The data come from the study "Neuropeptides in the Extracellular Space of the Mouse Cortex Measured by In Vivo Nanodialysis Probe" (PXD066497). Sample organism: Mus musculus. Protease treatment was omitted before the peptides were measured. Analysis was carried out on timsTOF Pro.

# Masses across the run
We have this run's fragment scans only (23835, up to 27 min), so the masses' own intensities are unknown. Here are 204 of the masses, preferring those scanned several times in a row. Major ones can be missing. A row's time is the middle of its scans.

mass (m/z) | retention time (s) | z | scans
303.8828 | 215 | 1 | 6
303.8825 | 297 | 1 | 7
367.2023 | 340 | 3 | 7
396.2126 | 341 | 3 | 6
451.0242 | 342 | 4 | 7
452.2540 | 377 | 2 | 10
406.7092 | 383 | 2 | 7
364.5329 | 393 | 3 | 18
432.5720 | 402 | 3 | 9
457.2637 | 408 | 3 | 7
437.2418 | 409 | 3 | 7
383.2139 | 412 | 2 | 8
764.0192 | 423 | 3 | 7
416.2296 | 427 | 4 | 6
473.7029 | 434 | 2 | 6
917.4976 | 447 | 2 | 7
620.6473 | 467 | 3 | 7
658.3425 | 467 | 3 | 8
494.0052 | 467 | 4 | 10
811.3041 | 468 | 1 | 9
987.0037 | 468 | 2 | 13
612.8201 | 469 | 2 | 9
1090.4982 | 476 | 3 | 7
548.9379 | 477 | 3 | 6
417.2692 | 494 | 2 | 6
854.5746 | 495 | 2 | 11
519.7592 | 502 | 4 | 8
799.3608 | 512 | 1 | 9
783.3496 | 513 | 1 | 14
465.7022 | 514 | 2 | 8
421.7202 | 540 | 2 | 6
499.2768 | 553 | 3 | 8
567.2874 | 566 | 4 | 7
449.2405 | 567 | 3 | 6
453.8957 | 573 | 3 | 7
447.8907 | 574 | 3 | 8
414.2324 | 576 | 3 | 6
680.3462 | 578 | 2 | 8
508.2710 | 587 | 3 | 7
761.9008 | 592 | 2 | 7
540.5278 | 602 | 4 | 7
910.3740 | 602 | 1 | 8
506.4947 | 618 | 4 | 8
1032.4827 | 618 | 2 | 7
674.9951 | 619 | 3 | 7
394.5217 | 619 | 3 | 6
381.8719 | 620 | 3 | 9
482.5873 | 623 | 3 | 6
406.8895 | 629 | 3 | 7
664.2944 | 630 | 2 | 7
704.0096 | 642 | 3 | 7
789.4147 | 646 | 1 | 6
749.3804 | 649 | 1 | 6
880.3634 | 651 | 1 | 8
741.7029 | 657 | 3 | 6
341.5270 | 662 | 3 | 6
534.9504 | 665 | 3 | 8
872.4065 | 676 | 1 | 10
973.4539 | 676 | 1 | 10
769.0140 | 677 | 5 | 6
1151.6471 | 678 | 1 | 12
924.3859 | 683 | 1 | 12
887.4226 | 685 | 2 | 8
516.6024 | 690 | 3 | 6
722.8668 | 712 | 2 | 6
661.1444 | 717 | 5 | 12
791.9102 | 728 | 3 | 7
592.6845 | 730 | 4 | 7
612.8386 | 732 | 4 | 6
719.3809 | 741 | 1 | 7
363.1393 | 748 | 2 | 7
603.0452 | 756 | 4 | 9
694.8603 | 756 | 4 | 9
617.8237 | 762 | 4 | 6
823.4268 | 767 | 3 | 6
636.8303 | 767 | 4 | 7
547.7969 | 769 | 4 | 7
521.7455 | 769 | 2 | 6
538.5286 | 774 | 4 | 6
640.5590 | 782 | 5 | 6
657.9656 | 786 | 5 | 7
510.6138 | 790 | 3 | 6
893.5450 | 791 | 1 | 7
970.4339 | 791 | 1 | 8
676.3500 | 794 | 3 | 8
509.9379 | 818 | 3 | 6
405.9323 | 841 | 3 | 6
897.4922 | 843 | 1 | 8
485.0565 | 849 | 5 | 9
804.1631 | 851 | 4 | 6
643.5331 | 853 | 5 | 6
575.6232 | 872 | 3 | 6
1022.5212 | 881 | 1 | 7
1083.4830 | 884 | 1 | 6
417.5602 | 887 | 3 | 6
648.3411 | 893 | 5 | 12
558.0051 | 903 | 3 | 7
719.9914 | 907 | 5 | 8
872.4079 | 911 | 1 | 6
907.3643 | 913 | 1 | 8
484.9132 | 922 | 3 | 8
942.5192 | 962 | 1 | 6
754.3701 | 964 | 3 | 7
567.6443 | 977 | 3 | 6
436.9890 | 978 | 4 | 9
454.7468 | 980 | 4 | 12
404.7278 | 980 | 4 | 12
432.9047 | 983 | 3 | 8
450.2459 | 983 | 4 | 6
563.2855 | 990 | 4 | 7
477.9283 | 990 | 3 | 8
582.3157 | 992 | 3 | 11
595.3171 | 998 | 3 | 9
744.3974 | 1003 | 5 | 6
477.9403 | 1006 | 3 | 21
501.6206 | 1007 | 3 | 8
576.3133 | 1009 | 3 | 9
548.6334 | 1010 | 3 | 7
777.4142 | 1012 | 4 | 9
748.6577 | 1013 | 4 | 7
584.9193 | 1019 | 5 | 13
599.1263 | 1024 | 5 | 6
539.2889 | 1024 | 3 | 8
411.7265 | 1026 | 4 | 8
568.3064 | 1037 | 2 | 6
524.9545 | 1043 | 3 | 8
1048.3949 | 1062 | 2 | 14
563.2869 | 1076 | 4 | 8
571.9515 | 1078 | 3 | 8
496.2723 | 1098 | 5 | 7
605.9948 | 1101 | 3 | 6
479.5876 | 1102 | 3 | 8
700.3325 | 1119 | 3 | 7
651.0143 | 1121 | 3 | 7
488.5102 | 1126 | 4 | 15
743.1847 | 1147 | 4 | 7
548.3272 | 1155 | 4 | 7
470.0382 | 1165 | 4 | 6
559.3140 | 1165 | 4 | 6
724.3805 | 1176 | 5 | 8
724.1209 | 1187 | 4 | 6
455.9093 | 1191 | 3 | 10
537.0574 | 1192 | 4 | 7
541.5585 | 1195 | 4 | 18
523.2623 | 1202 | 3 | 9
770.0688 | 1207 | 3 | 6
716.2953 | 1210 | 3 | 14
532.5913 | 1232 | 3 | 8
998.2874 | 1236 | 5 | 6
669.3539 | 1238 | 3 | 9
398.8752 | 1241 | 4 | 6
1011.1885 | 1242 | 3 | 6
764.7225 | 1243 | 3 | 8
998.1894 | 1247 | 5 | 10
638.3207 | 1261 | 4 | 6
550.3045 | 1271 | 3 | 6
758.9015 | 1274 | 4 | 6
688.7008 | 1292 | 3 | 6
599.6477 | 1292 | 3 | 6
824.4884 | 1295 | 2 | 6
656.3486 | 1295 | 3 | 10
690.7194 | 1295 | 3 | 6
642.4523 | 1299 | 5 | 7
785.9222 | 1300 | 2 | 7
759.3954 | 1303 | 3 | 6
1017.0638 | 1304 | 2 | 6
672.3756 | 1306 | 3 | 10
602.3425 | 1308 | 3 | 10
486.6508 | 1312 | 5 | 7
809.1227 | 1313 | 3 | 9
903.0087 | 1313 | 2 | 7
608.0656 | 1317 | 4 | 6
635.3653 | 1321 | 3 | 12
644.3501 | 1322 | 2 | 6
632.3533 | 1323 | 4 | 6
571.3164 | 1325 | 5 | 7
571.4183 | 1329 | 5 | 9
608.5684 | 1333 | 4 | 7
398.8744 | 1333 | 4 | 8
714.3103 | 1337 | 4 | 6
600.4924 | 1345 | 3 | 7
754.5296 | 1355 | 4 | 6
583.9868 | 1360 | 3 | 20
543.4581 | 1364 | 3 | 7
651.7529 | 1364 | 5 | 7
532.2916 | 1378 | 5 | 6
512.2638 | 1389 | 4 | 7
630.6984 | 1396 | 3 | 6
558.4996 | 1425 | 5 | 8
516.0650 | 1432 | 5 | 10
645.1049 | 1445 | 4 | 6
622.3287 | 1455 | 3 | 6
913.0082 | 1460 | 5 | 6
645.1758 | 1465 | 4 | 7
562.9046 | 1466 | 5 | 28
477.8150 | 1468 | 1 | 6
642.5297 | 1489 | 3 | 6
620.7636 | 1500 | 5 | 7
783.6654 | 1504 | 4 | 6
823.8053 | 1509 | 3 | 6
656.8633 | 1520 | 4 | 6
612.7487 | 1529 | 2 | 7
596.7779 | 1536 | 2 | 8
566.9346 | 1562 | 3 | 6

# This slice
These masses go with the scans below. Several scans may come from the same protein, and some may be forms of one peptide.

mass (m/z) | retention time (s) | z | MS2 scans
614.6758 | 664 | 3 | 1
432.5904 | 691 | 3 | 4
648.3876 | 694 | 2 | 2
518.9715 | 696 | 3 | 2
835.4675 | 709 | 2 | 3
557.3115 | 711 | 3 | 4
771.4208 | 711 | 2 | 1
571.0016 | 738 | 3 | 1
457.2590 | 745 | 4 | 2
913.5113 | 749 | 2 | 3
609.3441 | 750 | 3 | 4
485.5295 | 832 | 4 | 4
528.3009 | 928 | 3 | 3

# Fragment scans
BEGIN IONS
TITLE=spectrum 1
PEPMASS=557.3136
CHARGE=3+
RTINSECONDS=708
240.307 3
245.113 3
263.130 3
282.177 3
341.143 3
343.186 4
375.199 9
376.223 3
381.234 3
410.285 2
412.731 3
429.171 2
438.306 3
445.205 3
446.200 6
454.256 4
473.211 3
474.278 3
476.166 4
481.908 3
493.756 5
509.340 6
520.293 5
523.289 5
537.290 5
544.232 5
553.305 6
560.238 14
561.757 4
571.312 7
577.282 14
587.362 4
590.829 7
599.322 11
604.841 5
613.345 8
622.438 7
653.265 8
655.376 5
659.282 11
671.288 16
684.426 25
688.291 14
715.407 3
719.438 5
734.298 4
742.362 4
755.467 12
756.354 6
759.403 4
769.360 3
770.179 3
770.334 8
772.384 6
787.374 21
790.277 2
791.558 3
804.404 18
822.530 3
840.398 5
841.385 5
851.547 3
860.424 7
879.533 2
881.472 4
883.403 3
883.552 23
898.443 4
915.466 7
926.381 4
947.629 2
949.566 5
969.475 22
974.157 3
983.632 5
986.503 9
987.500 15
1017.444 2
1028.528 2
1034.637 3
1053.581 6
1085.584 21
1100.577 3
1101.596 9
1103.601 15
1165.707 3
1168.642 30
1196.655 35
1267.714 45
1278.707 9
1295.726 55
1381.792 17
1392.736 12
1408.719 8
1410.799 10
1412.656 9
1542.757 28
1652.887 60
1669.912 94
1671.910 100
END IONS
Candidate sequences: {"KDMANQVKAPLVLKD": "90%"}
Protein: Parkinson disease protein 7 homolog (Park7, Q99LX0)
Annotation: 245.113 -> y(2)-NH3, 446.200 -> b(4), 493.756 -> b(9)^2, 671.288 -> b(6)-NH3, 684.426 -> y(6), 755.467 -> y(7), 769.360 -> b(7)-H2O, 787.374 -> b(7), 883.552 -> y(8), 898.443 -> b(8)-NH3, 915.466 -> b(8), 969.475 -> b(9)-NH3, 986.503 -> b(9), 1168.642 -> a(11), 1196.655 -> b(11), 1267.714 -> a(12), 1278.707 -> b(12)-NH3, 1295.726 -> b(12)

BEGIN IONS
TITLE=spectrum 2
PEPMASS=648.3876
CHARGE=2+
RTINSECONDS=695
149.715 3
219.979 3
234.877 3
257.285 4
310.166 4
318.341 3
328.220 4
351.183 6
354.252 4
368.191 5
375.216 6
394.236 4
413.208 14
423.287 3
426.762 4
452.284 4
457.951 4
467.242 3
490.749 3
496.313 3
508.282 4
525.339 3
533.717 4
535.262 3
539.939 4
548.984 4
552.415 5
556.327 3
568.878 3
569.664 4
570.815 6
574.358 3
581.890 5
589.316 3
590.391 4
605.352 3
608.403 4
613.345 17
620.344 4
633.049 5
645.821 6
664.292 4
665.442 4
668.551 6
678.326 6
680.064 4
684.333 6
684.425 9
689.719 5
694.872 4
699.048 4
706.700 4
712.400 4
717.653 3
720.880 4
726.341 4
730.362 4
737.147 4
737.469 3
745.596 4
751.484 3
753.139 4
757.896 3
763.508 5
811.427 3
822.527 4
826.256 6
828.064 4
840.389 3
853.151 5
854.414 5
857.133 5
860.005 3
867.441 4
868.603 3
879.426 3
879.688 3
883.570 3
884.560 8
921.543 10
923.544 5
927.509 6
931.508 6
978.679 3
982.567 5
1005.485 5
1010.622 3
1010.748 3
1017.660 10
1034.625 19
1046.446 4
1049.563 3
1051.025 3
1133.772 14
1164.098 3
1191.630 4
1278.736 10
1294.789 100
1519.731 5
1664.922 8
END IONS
Relative to scan 1, the neutral mass is about 374.16 Da lighter. Shared peaks include that scan's y(6) and y(8). Shifted by that mass: scan 1's b(7) to 413.208 (b(4) here).
Candidate sequences: {"ANQVKAPLVLKD": "85%"}
Protein: Parkinson disease protein 7 homolog (Park7, Q99LX0)
Annotation: 375.216 -> y(3), 413.208 -> b(4), 684.425 -> y(6), 883.570 -> y(8), 921.543 -> b(9), 1034.625 -> b(10)

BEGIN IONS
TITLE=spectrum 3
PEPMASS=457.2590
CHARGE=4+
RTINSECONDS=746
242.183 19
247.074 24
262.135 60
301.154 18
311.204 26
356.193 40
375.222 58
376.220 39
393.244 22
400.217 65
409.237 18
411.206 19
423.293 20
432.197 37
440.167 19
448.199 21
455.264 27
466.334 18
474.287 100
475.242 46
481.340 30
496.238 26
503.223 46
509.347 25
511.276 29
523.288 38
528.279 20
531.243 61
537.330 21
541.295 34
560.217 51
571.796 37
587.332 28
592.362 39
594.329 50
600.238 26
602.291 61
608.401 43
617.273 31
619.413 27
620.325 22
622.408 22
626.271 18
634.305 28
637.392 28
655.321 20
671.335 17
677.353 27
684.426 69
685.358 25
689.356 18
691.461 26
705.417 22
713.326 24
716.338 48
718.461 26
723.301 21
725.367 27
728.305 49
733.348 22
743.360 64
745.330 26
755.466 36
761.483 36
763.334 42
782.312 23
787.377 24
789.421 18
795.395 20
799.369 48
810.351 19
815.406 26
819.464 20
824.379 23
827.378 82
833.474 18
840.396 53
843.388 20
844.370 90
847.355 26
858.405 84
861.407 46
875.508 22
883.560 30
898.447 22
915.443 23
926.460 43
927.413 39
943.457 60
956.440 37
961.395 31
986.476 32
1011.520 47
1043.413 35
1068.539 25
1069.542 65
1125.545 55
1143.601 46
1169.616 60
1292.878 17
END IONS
Compared with scan 1, this peptide measures about 156.09 Da heavier. The peaks in common include scan 1's y(6), y(7) and y(8). Moved by the same mass, divided by the ion's charge: that scan's b(4) to 602.291 (b(6) here), b(7) to 943.457 (b(9) here), b(9)^2 to 571.796 (b(11)^2 here).
Candidate sequences: {"VGKDMANQVKAPLVLKD": "99%"}
Protein: Parkinson disease protein 7 homolog (Park7, Q99LX0)
Annotation: 262.135 -> y(2), 375.222 -> y(3), 400.217 -> b(4), 423.293 -> int. PLVL, 474.287 -> y(4), 571.796 -> b(11)^2, 602.291 -> b(6), 620.325 -> b(12)^2, 684.426 -> y(6), 716.338 -> b(7), 755.466 -> y(7), 827.378 -> b(8)-NH3, 883.560 -> y(8), 943.457 -> b(9), 1125.545 -> b(11)-NH3

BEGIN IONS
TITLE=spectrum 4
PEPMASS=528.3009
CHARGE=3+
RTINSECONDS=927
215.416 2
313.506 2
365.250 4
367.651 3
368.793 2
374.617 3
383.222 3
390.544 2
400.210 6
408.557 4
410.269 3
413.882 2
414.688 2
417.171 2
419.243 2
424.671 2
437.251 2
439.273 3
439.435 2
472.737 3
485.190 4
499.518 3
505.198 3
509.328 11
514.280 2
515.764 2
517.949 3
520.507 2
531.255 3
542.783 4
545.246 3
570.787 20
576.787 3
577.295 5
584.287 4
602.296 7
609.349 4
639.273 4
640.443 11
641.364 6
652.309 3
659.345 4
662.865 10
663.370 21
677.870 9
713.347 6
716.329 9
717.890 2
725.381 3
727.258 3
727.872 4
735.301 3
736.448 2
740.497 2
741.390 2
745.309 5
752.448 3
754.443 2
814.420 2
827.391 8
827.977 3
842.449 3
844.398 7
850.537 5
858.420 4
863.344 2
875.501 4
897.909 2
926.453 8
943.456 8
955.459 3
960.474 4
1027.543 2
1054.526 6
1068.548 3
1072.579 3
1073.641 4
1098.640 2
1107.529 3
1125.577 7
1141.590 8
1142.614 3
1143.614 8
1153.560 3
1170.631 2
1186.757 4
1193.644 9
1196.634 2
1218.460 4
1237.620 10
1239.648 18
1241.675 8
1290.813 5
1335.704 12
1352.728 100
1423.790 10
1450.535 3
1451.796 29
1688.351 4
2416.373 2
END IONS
Against scan 3, the neutral mass is about 243.13 Da lighter. Recurring here: scan 3's b(6), b(7) and b(9). Moved by the same mass: scan 3's y(8) to 640.443 (y(6) here).
Candidate sequences: {"VGKDMANQVKAPLVL": "99%"}
Protein: Parkinson disease protein 7 homolog (Park7, Q99LX0)
Annotation: 531.255 -> b(5), 584.287 -> b(6)-H2O, 602.296 -> b(6), 640.443 -> y(6), 716.329 -> b(7), 717.890 -> b(14)-NH3^2, 844.398 -> b(8), 850.537 -> y(8)-NH3, 926.453 -> b(9)-NH3, 943.456 -> b(9), 1054.526 -> b(10)-NH3, 1125.577 -> b(11)-NH3, 1142.614 -> b(11), 1239.648 -> b(12), 1335.704 -> b(13)-NH3, 1352.728 -> b(13), 1451.796 -> b(14)

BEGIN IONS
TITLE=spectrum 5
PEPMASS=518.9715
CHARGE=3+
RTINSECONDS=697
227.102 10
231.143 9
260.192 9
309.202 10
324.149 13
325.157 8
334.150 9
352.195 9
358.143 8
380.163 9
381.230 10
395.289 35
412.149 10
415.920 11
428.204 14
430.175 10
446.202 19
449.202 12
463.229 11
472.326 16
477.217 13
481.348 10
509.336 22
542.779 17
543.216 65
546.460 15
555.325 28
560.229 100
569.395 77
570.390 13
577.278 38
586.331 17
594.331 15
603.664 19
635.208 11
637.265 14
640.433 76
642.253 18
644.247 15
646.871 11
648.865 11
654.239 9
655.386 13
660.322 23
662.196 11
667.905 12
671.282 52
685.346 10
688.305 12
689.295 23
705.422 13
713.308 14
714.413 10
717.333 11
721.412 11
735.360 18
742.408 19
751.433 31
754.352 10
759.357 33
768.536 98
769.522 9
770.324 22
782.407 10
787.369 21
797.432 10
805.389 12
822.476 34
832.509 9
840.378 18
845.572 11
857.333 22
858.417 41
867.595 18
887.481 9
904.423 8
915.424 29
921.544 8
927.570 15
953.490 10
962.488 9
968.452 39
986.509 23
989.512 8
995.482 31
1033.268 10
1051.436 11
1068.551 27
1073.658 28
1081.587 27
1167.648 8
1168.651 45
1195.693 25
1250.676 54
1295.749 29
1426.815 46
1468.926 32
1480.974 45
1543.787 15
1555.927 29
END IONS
Relative to scan 1, this peptide measures about 115.03 Da lighter. The peaks in common include that scan's b(4), b(7) and b(9). Moved by the same mass: scan 1's y(6) to 569.395 (y(5) here), y(7) to 640.433 (y(6) here), y(8) to 768.536 (y(7) here).
Candidate sequences: {"KDMANQVKAPLVLK": "99%"}
Protein: Parkinson disease protein 7 homolog (Park7, Q99LX0)
Annotation: 227.102 -> b(2)-NH3, 260.192 -> y(2), 358.143 -> b(3)-NH3, 446.202 -> b(4), 543.216 -> b(5)-NH3, 569.395 -> y(5), 640.433 -> y(6), 671.282 -> b(6)-NH3, 688.305 -> b(6), 768.536 -> y(7), 787.369 -> b(7), 867.595 -> y(8), 986.509 -> b(9), 1426.815 -> y(13)

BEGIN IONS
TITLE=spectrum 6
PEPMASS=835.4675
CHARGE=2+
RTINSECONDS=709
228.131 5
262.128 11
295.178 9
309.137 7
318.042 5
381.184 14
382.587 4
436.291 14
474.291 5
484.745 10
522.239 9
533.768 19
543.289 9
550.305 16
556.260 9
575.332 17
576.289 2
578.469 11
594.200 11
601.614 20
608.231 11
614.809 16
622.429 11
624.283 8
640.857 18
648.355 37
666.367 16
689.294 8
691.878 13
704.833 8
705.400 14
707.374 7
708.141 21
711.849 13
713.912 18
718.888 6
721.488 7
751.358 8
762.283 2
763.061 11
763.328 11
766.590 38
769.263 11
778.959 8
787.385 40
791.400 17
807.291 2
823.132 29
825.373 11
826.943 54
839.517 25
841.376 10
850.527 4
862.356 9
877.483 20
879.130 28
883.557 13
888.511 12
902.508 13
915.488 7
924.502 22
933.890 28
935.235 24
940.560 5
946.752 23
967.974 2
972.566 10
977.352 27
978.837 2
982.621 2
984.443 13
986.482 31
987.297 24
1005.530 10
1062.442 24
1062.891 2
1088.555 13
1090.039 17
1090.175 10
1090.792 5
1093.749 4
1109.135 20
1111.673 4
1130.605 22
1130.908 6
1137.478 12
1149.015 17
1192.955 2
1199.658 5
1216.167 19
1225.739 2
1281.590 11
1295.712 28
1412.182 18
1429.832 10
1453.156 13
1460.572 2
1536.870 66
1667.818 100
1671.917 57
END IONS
Same neutral mass as scan 1, at another charge and at about the same time. Recurring here: that scan's b(7), b(12) and y(8).
Candidate sequences: {"KDMANQVKAPLVLKD": "85%"}
Protein: Parkinson disease protein 7 homolog (Park7, Q99LX0)
Annotation: 474.291 -> y(4), 484.745 -> b(9)-H2O^2, 533.768 -> b(10)-NH3^2, 648.355 -> b(12)^2, 705.400 -> y(13)-NH3^2, 713.912 -> y(13)^2, 787.385 -> b(7), 826.943 -> prec-NH3^2, 883.557 -> y(8), 915.488 -> b(8), 982.621 -> y(9), 1295.712 -> b(12), 1536.870 -> b(14)

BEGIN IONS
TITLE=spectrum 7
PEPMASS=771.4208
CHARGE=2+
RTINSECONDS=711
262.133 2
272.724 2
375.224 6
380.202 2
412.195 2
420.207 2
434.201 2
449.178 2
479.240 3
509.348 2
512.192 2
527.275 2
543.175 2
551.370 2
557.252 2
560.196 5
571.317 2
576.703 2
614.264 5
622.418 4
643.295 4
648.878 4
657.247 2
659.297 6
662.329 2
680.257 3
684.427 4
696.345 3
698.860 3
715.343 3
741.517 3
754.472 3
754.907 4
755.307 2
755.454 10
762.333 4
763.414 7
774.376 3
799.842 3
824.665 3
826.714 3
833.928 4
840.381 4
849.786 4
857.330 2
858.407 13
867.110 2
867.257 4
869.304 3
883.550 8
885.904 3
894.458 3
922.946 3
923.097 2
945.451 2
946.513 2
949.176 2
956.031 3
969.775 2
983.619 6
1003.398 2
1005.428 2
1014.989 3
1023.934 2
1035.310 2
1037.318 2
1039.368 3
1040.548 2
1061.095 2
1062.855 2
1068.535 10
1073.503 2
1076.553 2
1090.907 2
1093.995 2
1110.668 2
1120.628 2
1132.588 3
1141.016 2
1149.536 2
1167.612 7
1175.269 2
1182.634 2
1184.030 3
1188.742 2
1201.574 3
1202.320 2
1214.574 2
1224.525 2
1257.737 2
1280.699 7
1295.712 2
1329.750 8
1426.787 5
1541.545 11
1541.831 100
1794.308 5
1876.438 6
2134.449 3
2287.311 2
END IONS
Compared with scan 1, this peptide measures about 128.09 Da lighter. Recurring here: that scan's y(6), y(7) and y(8). Shifted by that mass: scan 1's b(9) to 858.407 (b(8) here), b(12) to 1167.612 (b(11) here).
Candidate sequences: {"DMANQVKAPLVLKD": "99%"}
Protein: Parkinson disease protein 7 homolog (Park7, Q99LX0)
Annotation: 262.133 -> y(2), 375.224 -> y(3), 543.175 -> b(5)-NH3, 684.427 -> y(6), 755.454 -> y(7), 840.381 -> b(8)-H2O, 858.407 -> b(8), 883.550 -> y(8), 1040.548 -> a(10), 1068.535 -> b(10), 1110.668 -> y(10), 1167.612 -> b(11), 1280.699 -> b(12), 1426.787 -> y(13)

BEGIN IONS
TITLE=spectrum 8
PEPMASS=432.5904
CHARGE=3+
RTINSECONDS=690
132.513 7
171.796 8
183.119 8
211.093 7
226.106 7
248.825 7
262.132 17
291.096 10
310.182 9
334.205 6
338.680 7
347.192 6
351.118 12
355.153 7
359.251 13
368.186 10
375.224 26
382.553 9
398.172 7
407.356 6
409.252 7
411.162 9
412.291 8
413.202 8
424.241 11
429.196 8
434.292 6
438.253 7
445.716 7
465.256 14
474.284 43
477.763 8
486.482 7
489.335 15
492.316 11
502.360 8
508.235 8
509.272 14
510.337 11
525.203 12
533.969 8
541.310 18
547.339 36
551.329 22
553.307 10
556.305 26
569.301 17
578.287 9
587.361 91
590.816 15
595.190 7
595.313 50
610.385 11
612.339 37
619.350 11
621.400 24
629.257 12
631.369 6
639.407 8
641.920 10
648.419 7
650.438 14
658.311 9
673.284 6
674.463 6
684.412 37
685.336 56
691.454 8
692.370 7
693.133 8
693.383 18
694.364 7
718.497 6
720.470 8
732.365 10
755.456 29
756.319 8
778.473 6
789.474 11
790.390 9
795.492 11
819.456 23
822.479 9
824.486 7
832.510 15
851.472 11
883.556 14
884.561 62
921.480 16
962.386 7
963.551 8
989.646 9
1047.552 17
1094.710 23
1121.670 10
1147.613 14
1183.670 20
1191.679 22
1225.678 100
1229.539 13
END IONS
The same neutral mass as scan 2, in a different charge state and at about the same time. Shared peaks include that scan's y(3), y(6) and y(8).
Candidate sequences: {"ANQVKAPLVLKD": "90%"}
Protein: Parkinson disease protein 7 homolog (Park7, Q99LX0)
Annotation: 334.205 -> y(6)-NH3^2, 375.224 -> y(3), 474.284 -> y(4), 541.310 -> b(5), 547.339 -> y(10)-NH3^2, 595.313 -> b(6)-NH3, 612.339 -> b(6), 684.412 -> y(6), 692.370 -> b(7)-NH3, 755.456 -> y(7), 822.479 -> b(8), 883.556 -> y(8)

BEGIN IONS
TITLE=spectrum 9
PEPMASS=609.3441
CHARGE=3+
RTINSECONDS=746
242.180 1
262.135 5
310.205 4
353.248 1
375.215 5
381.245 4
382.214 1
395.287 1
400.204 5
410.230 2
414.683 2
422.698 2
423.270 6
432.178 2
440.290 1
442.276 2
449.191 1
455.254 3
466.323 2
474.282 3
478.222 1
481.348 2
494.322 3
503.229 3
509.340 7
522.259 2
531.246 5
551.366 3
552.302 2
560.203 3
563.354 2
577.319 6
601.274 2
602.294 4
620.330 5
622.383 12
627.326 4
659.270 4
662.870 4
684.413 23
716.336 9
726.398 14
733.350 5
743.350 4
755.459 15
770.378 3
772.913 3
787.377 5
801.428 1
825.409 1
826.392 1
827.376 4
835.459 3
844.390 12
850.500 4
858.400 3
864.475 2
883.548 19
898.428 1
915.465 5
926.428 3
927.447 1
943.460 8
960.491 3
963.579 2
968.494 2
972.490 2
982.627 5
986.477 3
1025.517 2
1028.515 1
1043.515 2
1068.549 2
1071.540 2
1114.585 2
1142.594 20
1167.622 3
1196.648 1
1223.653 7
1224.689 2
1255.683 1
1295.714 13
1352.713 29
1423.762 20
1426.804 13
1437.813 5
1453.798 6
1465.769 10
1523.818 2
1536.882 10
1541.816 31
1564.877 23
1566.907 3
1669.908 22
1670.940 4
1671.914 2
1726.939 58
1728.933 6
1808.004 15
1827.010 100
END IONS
The same neutral mass as scan 3, at another charge and at about the same time. Recurring here: scan 3's b(9), b(12)^2, y(2), y(3), y(4), y(6), y(7) and y(8).
Candidate sequences: {"VGKDMANQVKAPLVLKD": "99%"}
Protein: Parkinson disease protein 7 homolog (Park7, Q99LX0)
Annotation: 262.135 -> y(2), 375.215 -> y(3), 381.245 -> int. APLV, 382.214 -> b(4)-H2O, 422.698 -> b(8)^2, 442.276 -> y(8)^2, 474.282 -> y(4), 531.246 -> b(5), 602.294 -> b(6), 620.330 -> b(12)^2, 684.413 -> y(6), 716.336 -> b(7), 726.398 -> b(14)^2, 755.459 -> y(7), 826.392 -> b(8)-H2O, 827.376 -> b(8)-NH3, 835.459 -> y(15)^2, 844.390 -> b(8), 883.548 -> y(8), 915.465 -> a(9), 926.428 -> b(9)-NH3, 943.460 -> b(9), 982.627 -> y(9), 1071.540 -> b(10), 1142.594 -> b(11), 1352.713 -> b(13), 1426.804 -> y(13), 1523.818 -> y(14)-H2O, 1536.882 -> a(15), 1541.816 -> y(14), 1564.877 -> b(15), 1669.908 -> y(15), 1726.939 -> y(16)

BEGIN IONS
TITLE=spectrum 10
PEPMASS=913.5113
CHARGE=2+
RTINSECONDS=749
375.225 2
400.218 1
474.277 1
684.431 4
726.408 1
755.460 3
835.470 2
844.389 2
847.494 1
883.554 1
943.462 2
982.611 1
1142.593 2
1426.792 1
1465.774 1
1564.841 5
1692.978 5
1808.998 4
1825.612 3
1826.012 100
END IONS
The same neutral mass as scan 3, at another charge and at about the same time. Shared peaks include scan 3's b(4), b(9), y(3), y(6), y(7) and y(8).
Candidate sequences: {"VGKDMANQVKAPLVLKD": "99%"}
Protein: Parkinson disease protein 7 homolog (Park7, Q99LX0)
Annotation: 375.225 -> y(3), 400.218 -> b(4), 684.431 -> y(6), 726.408 -> b(14)^2, 755.460 -> y(7), 835.470 -> y(15)^2, 844.389 -> b(8), 883.554 -> y(8), 943.462 -> b(9), 982.611 -> y(9), 1142.593 -> b(11), 1426.792 -> y(13), 1692.978 -> b(16), 1826.012 -> prec

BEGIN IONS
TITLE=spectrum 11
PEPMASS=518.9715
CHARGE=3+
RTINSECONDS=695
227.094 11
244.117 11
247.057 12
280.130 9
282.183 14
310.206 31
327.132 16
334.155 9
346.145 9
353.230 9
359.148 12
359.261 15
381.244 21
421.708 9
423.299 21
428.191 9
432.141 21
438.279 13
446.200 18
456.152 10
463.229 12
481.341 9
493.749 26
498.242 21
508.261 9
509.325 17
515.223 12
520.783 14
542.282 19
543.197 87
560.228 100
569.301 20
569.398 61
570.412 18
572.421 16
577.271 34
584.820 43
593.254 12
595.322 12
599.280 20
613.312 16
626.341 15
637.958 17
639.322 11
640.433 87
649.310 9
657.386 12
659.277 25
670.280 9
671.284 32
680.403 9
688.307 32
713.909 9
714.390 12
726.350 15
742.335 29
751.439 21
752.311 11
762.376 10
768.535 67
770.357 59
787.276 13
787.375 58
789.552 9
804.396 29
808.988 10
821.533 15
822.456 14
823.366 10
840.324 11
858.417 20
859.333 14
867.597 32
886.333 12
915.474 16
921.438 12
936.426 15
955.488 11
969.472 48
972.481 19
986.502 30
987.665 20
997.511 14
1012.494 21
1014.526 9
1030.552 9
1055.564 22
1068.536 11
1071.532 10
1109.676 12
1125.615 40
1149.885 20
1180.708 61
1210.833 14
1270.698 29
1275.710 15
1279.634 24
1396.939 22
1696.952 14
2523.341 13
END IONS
The same precursor as scan 5 and at about the same time. Shared peaks include that scan's b(4), b(6), b(7), b(9), y(5), y(6), y(7) and y(8).
Candidate sequences: {"KDMANQVKAPLVLK": "99%"}
Protein: Parkinson disease protein 7 homolog (Park7, Q99LX0)
Annotation: 359.261 -> y(3), 381.244 -> int. APLV, 428.191 -> b(4)-H2O, 446.200 -> b(4), 493.749 -> b(9)^2, 542.282 -> b(10)^2, 569.398 -> y(5), 640.433 -> y(6), 670.280 -> b(6)-H2O, 671.284 -> b(6)-NH3, 688.307 -> b(6), 713.909 -> y(13)^2, 768.535 -> y(7), 770.357 -> b(7)-NH3, 787.375 -> b(7), 867.597 -> y(8), 915.474 -> b(8), 969.472 -> b(9)-NH3, 986.502 -> b(9), 1109.676 -> y(10)

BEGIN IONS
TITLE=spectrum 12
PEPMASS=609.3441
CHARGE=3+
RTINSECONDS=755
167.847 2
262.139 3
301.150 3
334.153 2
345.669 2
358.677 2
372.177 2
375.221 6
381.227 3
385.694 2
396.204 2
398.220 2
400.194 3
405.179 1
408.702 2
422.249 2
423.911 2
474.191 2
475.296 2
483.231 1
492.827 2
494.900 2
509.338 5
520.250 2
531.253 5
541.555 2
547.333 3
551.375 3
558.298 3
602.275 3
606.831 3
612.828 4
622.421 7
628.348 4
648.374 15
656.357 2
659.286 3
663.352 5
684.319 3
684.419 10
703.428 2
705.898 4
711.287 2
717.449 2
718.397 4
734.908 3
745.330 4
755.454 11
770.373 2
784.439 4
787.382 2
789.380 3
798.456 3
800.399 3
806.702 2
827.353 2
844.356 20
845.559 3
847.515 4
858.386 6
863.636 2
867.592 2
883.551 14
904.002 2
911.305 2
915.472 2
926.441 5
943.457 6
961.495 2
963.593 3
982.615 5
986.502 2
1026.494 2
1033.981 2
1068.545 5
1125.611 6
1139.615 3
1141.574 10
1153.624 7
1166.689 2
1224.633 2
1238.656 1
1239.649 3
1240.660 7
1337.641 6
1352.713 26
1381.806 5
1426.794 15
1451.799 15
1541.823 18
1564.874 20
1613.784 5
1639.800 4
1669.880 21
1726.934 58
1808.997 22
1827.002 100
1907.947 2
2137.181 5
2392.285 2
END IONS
The same precursor as scan 9 and at about the same time. Shared peaks include that scan's y(3), y(6), y(7), y(8), y(9), y(13), y(14) and y(16).
Candidate sequences: {"VGKDMANQVKAPLVLKD": "99%"}
Protein: Parkinson disease protein 7 homolog (Park7, Q99LX0)
Annotation: 262.139 -> y(2), 301.150 -> int. GKD, 358.677 -> b(7)^2, 375.221 -> y(3), 531.253 -> b(5), 547.333 -> y(10)-NH3^2, 648.374 -> y(12)^2, 684.419 -> y(6), 755.454 -> y(7), 827.353 -> b(8)-NH3, 883.551 -> y(8), 926.441 -> b(9)-NH3, 943.457 -> b(9), 982.615 -> y(9), 1239.649 -> b(12), 1352.713 -> b(13), 1426.794 -> y(13), 1451.799 -> b(14), 1541.823 -> y(14), 1564.874 -> b(15), 1726.934 -> y(16)

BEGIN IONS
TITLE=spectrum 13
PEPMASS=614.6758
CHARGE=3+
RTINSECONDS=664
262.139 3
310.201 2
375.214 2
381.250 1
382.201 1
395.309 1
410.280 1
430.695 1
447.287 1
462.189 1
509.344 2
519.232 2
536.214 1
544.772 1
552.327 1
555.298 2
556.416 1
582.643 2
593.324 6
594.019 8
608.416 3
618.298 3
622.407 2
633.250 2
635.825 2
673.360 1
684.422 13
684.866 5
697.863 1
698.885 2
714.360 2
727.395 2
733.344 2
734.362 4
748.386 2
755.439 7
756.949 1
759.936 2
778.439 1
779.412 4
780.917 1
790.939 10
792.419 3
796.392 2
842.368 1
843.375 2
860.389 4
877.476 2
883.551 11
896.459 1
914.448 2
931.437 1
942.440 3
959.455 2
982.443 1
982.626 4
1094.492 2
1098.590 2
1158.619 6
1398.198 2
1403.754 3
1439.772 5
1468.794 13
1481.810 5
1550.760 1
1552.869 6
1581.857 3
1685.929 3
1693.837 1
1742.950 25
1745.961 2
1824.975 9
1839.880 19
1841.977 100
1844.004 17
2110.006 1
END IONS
Relative to scan 9, this peptide measures about 16.00 Da heavier. The peaks in common include that scan's y(2), y(6), y(8) and y(9). Shifted by that mass, divided by the ion's charge: that scan's b(6) to 618.298, b(8) to 860.389, b(8)^2 to 430.695, b(9) to 959.455, y(15) to 1685.929.
Candidate sequences: {"VGKDM(+15.99)ANQVKAPLVLKD": "99%"}
Protein: Parkinson disease protein 7 homolog (Park7, Q99LX0)
Annotation: 262.139 -> y(2), 381.250 -> int. APLV, 382.201 -> b(4)-H2O, 430.695 -> b(8)^2, 618.298 -> b(6), 684.422 -> y(6), 684.866 -> b(13)^2, 779.412 -> y(14)^2, 790.939 -> b(15)^2, 796.392 -> b(8)-CH4SO, 842.368 -> b(8)-H2O, 843.375 -> b(8)-NH3, 860.389 -> b(8), 883.551 -> y(8), 942.440 -> b(9)-NH3, 959.455 -> b(9), 982.626 -> y(9), 1685.929 -> y(15), 1742.950 -> y(16)

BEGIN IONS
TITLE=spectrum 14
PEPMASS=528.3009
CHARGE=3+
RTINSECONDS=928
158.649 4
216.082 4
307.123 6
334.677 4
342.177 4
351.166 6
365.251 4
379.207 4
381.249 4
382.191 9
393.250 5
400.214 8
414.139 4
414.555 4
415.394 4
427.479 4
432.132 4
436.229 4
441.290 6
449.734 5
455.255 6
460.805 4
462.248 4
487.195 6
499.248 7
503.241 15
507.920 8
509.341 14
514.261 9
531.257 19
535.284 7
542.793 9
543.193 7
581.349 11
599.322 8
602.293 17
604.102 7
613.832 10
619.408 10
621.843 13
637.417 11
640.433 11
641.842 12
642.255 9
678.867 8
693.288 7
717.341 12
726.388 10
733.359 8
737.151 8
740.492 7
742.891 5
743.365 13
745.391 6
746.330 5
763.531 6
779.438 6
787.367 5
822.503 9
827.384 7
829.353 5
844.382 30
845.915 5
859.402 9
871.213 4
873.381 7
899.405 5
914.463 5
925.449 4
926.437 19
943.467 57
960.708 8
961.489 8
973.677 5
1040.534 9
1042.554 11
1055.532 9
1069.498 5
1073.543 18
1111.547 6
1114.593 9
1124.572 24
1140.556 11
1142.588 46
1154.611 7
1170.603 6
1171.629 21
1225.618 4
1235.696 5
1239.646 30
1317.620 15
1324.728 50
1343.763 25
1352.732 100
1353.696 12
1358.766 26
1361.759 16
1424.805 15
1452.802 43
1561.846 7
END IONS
The same precursor as scan 4 and at about the same time. Shared peaks include scan 4's b(5), b(6), b(8), b(9), b(12), b(13) and y(6).
Candidate sequences: {"VGKDMANQVKAPLVL": "99%"}
Protein: Parkinson disease protein 7 homolog (Park7, Q99LX0)
Annotation: 342.177 -> int. NQV, 381.249 -> int. APLV, 400.214 -> b(4), 531.257 -> b(5), 602.293 -> b(6), 640.433 -> y(6), 726.388 -> b(14)^2, 827.384 -> b(8)-NH3, 844.382 -> b(8), 925.449 -> b(9)-H2O, 926.437 -> b(9)-NH3, 943.467 -> b(9), 1114.593 -> a(11), 1124.572 -> b(11)-H2O, 1142.588 -> b(11), 1239.646 -> b(12), 1324.728 -> a(13), 1352.732 -> b(13)

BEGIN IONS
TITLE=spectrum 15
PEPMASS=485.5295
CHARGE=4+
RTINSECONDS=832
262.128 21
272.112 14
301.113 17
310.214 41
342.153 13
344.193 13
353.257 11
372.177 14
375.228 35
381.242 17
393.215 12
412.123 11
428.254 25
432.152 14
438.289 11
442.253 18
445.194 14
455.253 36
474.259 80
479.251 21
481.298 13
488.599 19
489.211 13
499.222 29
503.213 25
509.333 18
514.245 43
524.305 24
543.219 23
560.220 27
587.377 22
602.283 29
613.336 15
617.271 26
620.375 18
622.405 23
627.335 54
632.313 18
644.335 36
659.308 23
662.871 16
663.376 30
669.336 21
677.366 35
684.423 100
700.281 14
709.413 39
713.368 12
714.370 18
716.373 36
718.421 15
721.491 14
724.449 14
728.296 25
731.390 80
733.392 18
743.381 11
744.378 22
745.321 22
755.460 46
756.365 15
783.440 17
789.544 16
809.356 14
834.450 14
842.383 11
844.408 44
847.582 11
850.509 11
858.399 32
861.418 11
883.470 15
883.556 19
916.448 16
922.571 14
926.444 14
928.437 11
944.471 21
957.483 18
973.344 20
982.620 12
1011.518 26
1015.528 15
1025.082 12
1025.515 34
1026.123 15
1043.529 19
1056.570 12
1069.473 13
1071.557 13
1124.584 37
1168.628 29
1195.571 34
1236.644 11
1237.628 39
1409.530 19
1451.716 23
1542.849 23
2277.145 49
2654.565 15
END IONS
Compared with scan 9, the neutral mass is about 113.08 Da heavier. The peaks in common include that scan's y(6), y(7), y(8) and y(9). Shifted by that mass: that scan's b(5) to 644.335 (b(6) here), b(8) to 957.483 (b(9) here).
Candidate sequences: {"LVGKDMANQVKAPLVLKD": "90%"}
Protein: Parkinson disease protein 7 homolog (Park7, Q99LX0)
Annotation: 375.228 -> y(3), 479.251 -> b(9)^2, 587.377 -> y(5), 644.335 -> b(6), 684.423 -> y(6), 755.460 -> y(7), 883.556 -> y(8), 957.483 -> b(9), 982.620 -> y(9), 1056.570 -> b(10)

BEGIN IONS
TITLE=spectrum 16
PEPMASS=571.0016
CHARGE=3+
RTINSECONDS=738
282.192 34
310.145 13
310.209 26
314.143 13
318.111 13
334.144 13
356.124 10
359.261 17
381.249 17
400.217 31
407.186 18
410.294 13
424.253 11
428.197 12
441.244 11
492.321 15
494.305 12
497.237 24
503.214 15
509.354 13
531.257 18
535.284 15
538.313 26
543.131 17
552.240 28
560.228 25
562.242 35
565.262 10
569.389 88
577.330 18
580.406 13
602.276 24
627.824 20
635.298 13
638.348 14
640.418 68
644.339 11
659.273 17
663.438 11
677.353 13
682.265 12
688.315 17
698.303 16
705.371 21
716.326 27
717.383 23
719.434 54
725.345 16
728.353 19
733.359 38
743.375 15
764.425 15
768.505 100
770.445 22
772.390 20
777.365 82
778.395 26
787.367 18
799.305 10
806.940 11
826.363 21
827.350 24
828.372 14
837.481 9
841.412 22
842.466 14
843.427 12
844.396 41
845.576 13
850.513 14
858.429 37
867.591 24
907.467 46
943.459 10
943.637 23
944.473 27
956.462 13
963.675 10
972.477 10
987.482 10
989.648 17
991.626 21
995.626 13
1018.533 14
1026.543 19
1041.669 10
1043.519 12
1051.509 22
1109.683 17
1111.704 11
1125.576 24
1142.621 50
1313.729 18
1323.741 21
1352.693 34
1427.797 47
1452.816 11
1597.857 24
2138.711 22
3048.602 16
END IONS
Relative to scan 3, this peptide measures about 115.02 Da lighter. Shared peaks include that scan's b(4), b(7) and b(9). Shifted by that mass: scan 3's y(4) to 359.261 (y(3) here), y(6) to 569.389 (y(5) here).
Candidate sequences: {"VGKDMANQVKAPLVLK": "90%"}
Protein: Parkinson disease protein 7 homolog (Park7, Q99LX0)
Annotation: 359.261 -> y(3), 400.217 -> b(4), 531.257 -> b(5), 569.389 -> y(5), 716.326 -> b(7), 717.383 -> b(14)-H2O^2, 827.350 -> b(8)-NH3, 844.396 -> b(8), 867.591 -> y(8), 943.459 -> b(9), 1109.683 -> y(10), 1125.576 -> b(11)-NH3, 1142.621 -> b(11)

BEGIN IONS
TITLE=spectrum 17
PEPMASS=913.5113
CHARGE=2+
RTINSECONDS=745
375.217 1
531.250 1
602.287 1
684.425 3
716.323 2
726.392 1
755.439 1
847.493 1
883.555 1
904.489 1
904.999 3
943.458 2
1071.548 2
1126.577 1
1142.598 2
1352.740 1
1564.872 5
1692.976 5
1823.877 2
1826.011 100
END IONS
Same precursor as scan 10 and at about the same time. Shared peaks include that scan's b(9), b(11), b(14)^2, b(16), y(3), y(6) and y(8).
Candidate sequences: {"VGKDMANQVKAPLVLKD": "99%"}
Protein: Parkinson disease protein 7 homolog (Park7, Q99LX0)
Annotation: 375.217 -> y(3), 531.250 -> b(5), 602.287 -> b(6), 684.425 -> y(6), 716.323 -> b(7), 726.392 -> b(14)^2, 883.555 -> y(8), 904.489 -> prec-H2O^2, 904.999 -> prec-NH3^2, 943.458 -> b(9), 1071.548 -> b(10), 1142.598 -> b(11), 1352.740 -> b(13), 1564.872 -> b(15), 1692.976 -> b(16), 1826.011 -> prec

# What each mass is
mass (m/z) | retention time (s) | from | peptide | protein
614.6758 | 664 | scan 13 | VGKDM(+15.99)ANQVKAPLVLKD | Park7
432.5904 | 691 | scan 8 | ANQVKAPLVLKD | Park7
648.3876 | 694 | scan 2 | ANQVKAPLVLKD | Park7
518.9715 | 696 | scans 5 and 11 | KDMANQVKAPLVLK | Park7
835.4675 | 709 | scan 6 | KDMANQVKAPLVLKD | Park7
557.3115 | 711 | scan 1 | KDMANQVKAPLVLKD | Park7
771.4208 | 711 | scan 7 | DMANQVKAPLVLKD | Park7
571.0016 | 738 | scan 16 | VGKDMANQVKAPLVLK | Park7
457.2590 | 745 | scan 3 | VGKDMANQVKAPLVLKD | Park7
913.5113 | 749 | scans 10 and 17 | VGKDMANQVKAPLVLKD | Park7
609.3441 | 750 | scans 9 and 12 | VGKDMANQVKAPLVLKD | Park7
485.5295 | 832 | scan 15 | LVGKDMANQVKAPLVLKD | Park7
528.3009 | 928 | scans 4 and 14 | VGKDMANQVKAPLVL | Park7

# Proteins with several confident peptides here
- Scans 1, 2, 3, 4, 5, 6, 7, 8, 9, 10, 11, 12, 13, 14, 15, 16 and 17: 8 peptides of Parkinson disease protein 7 homolog (Park7, Q99LX0). These scans cover residues 172-189 of its 189 residues.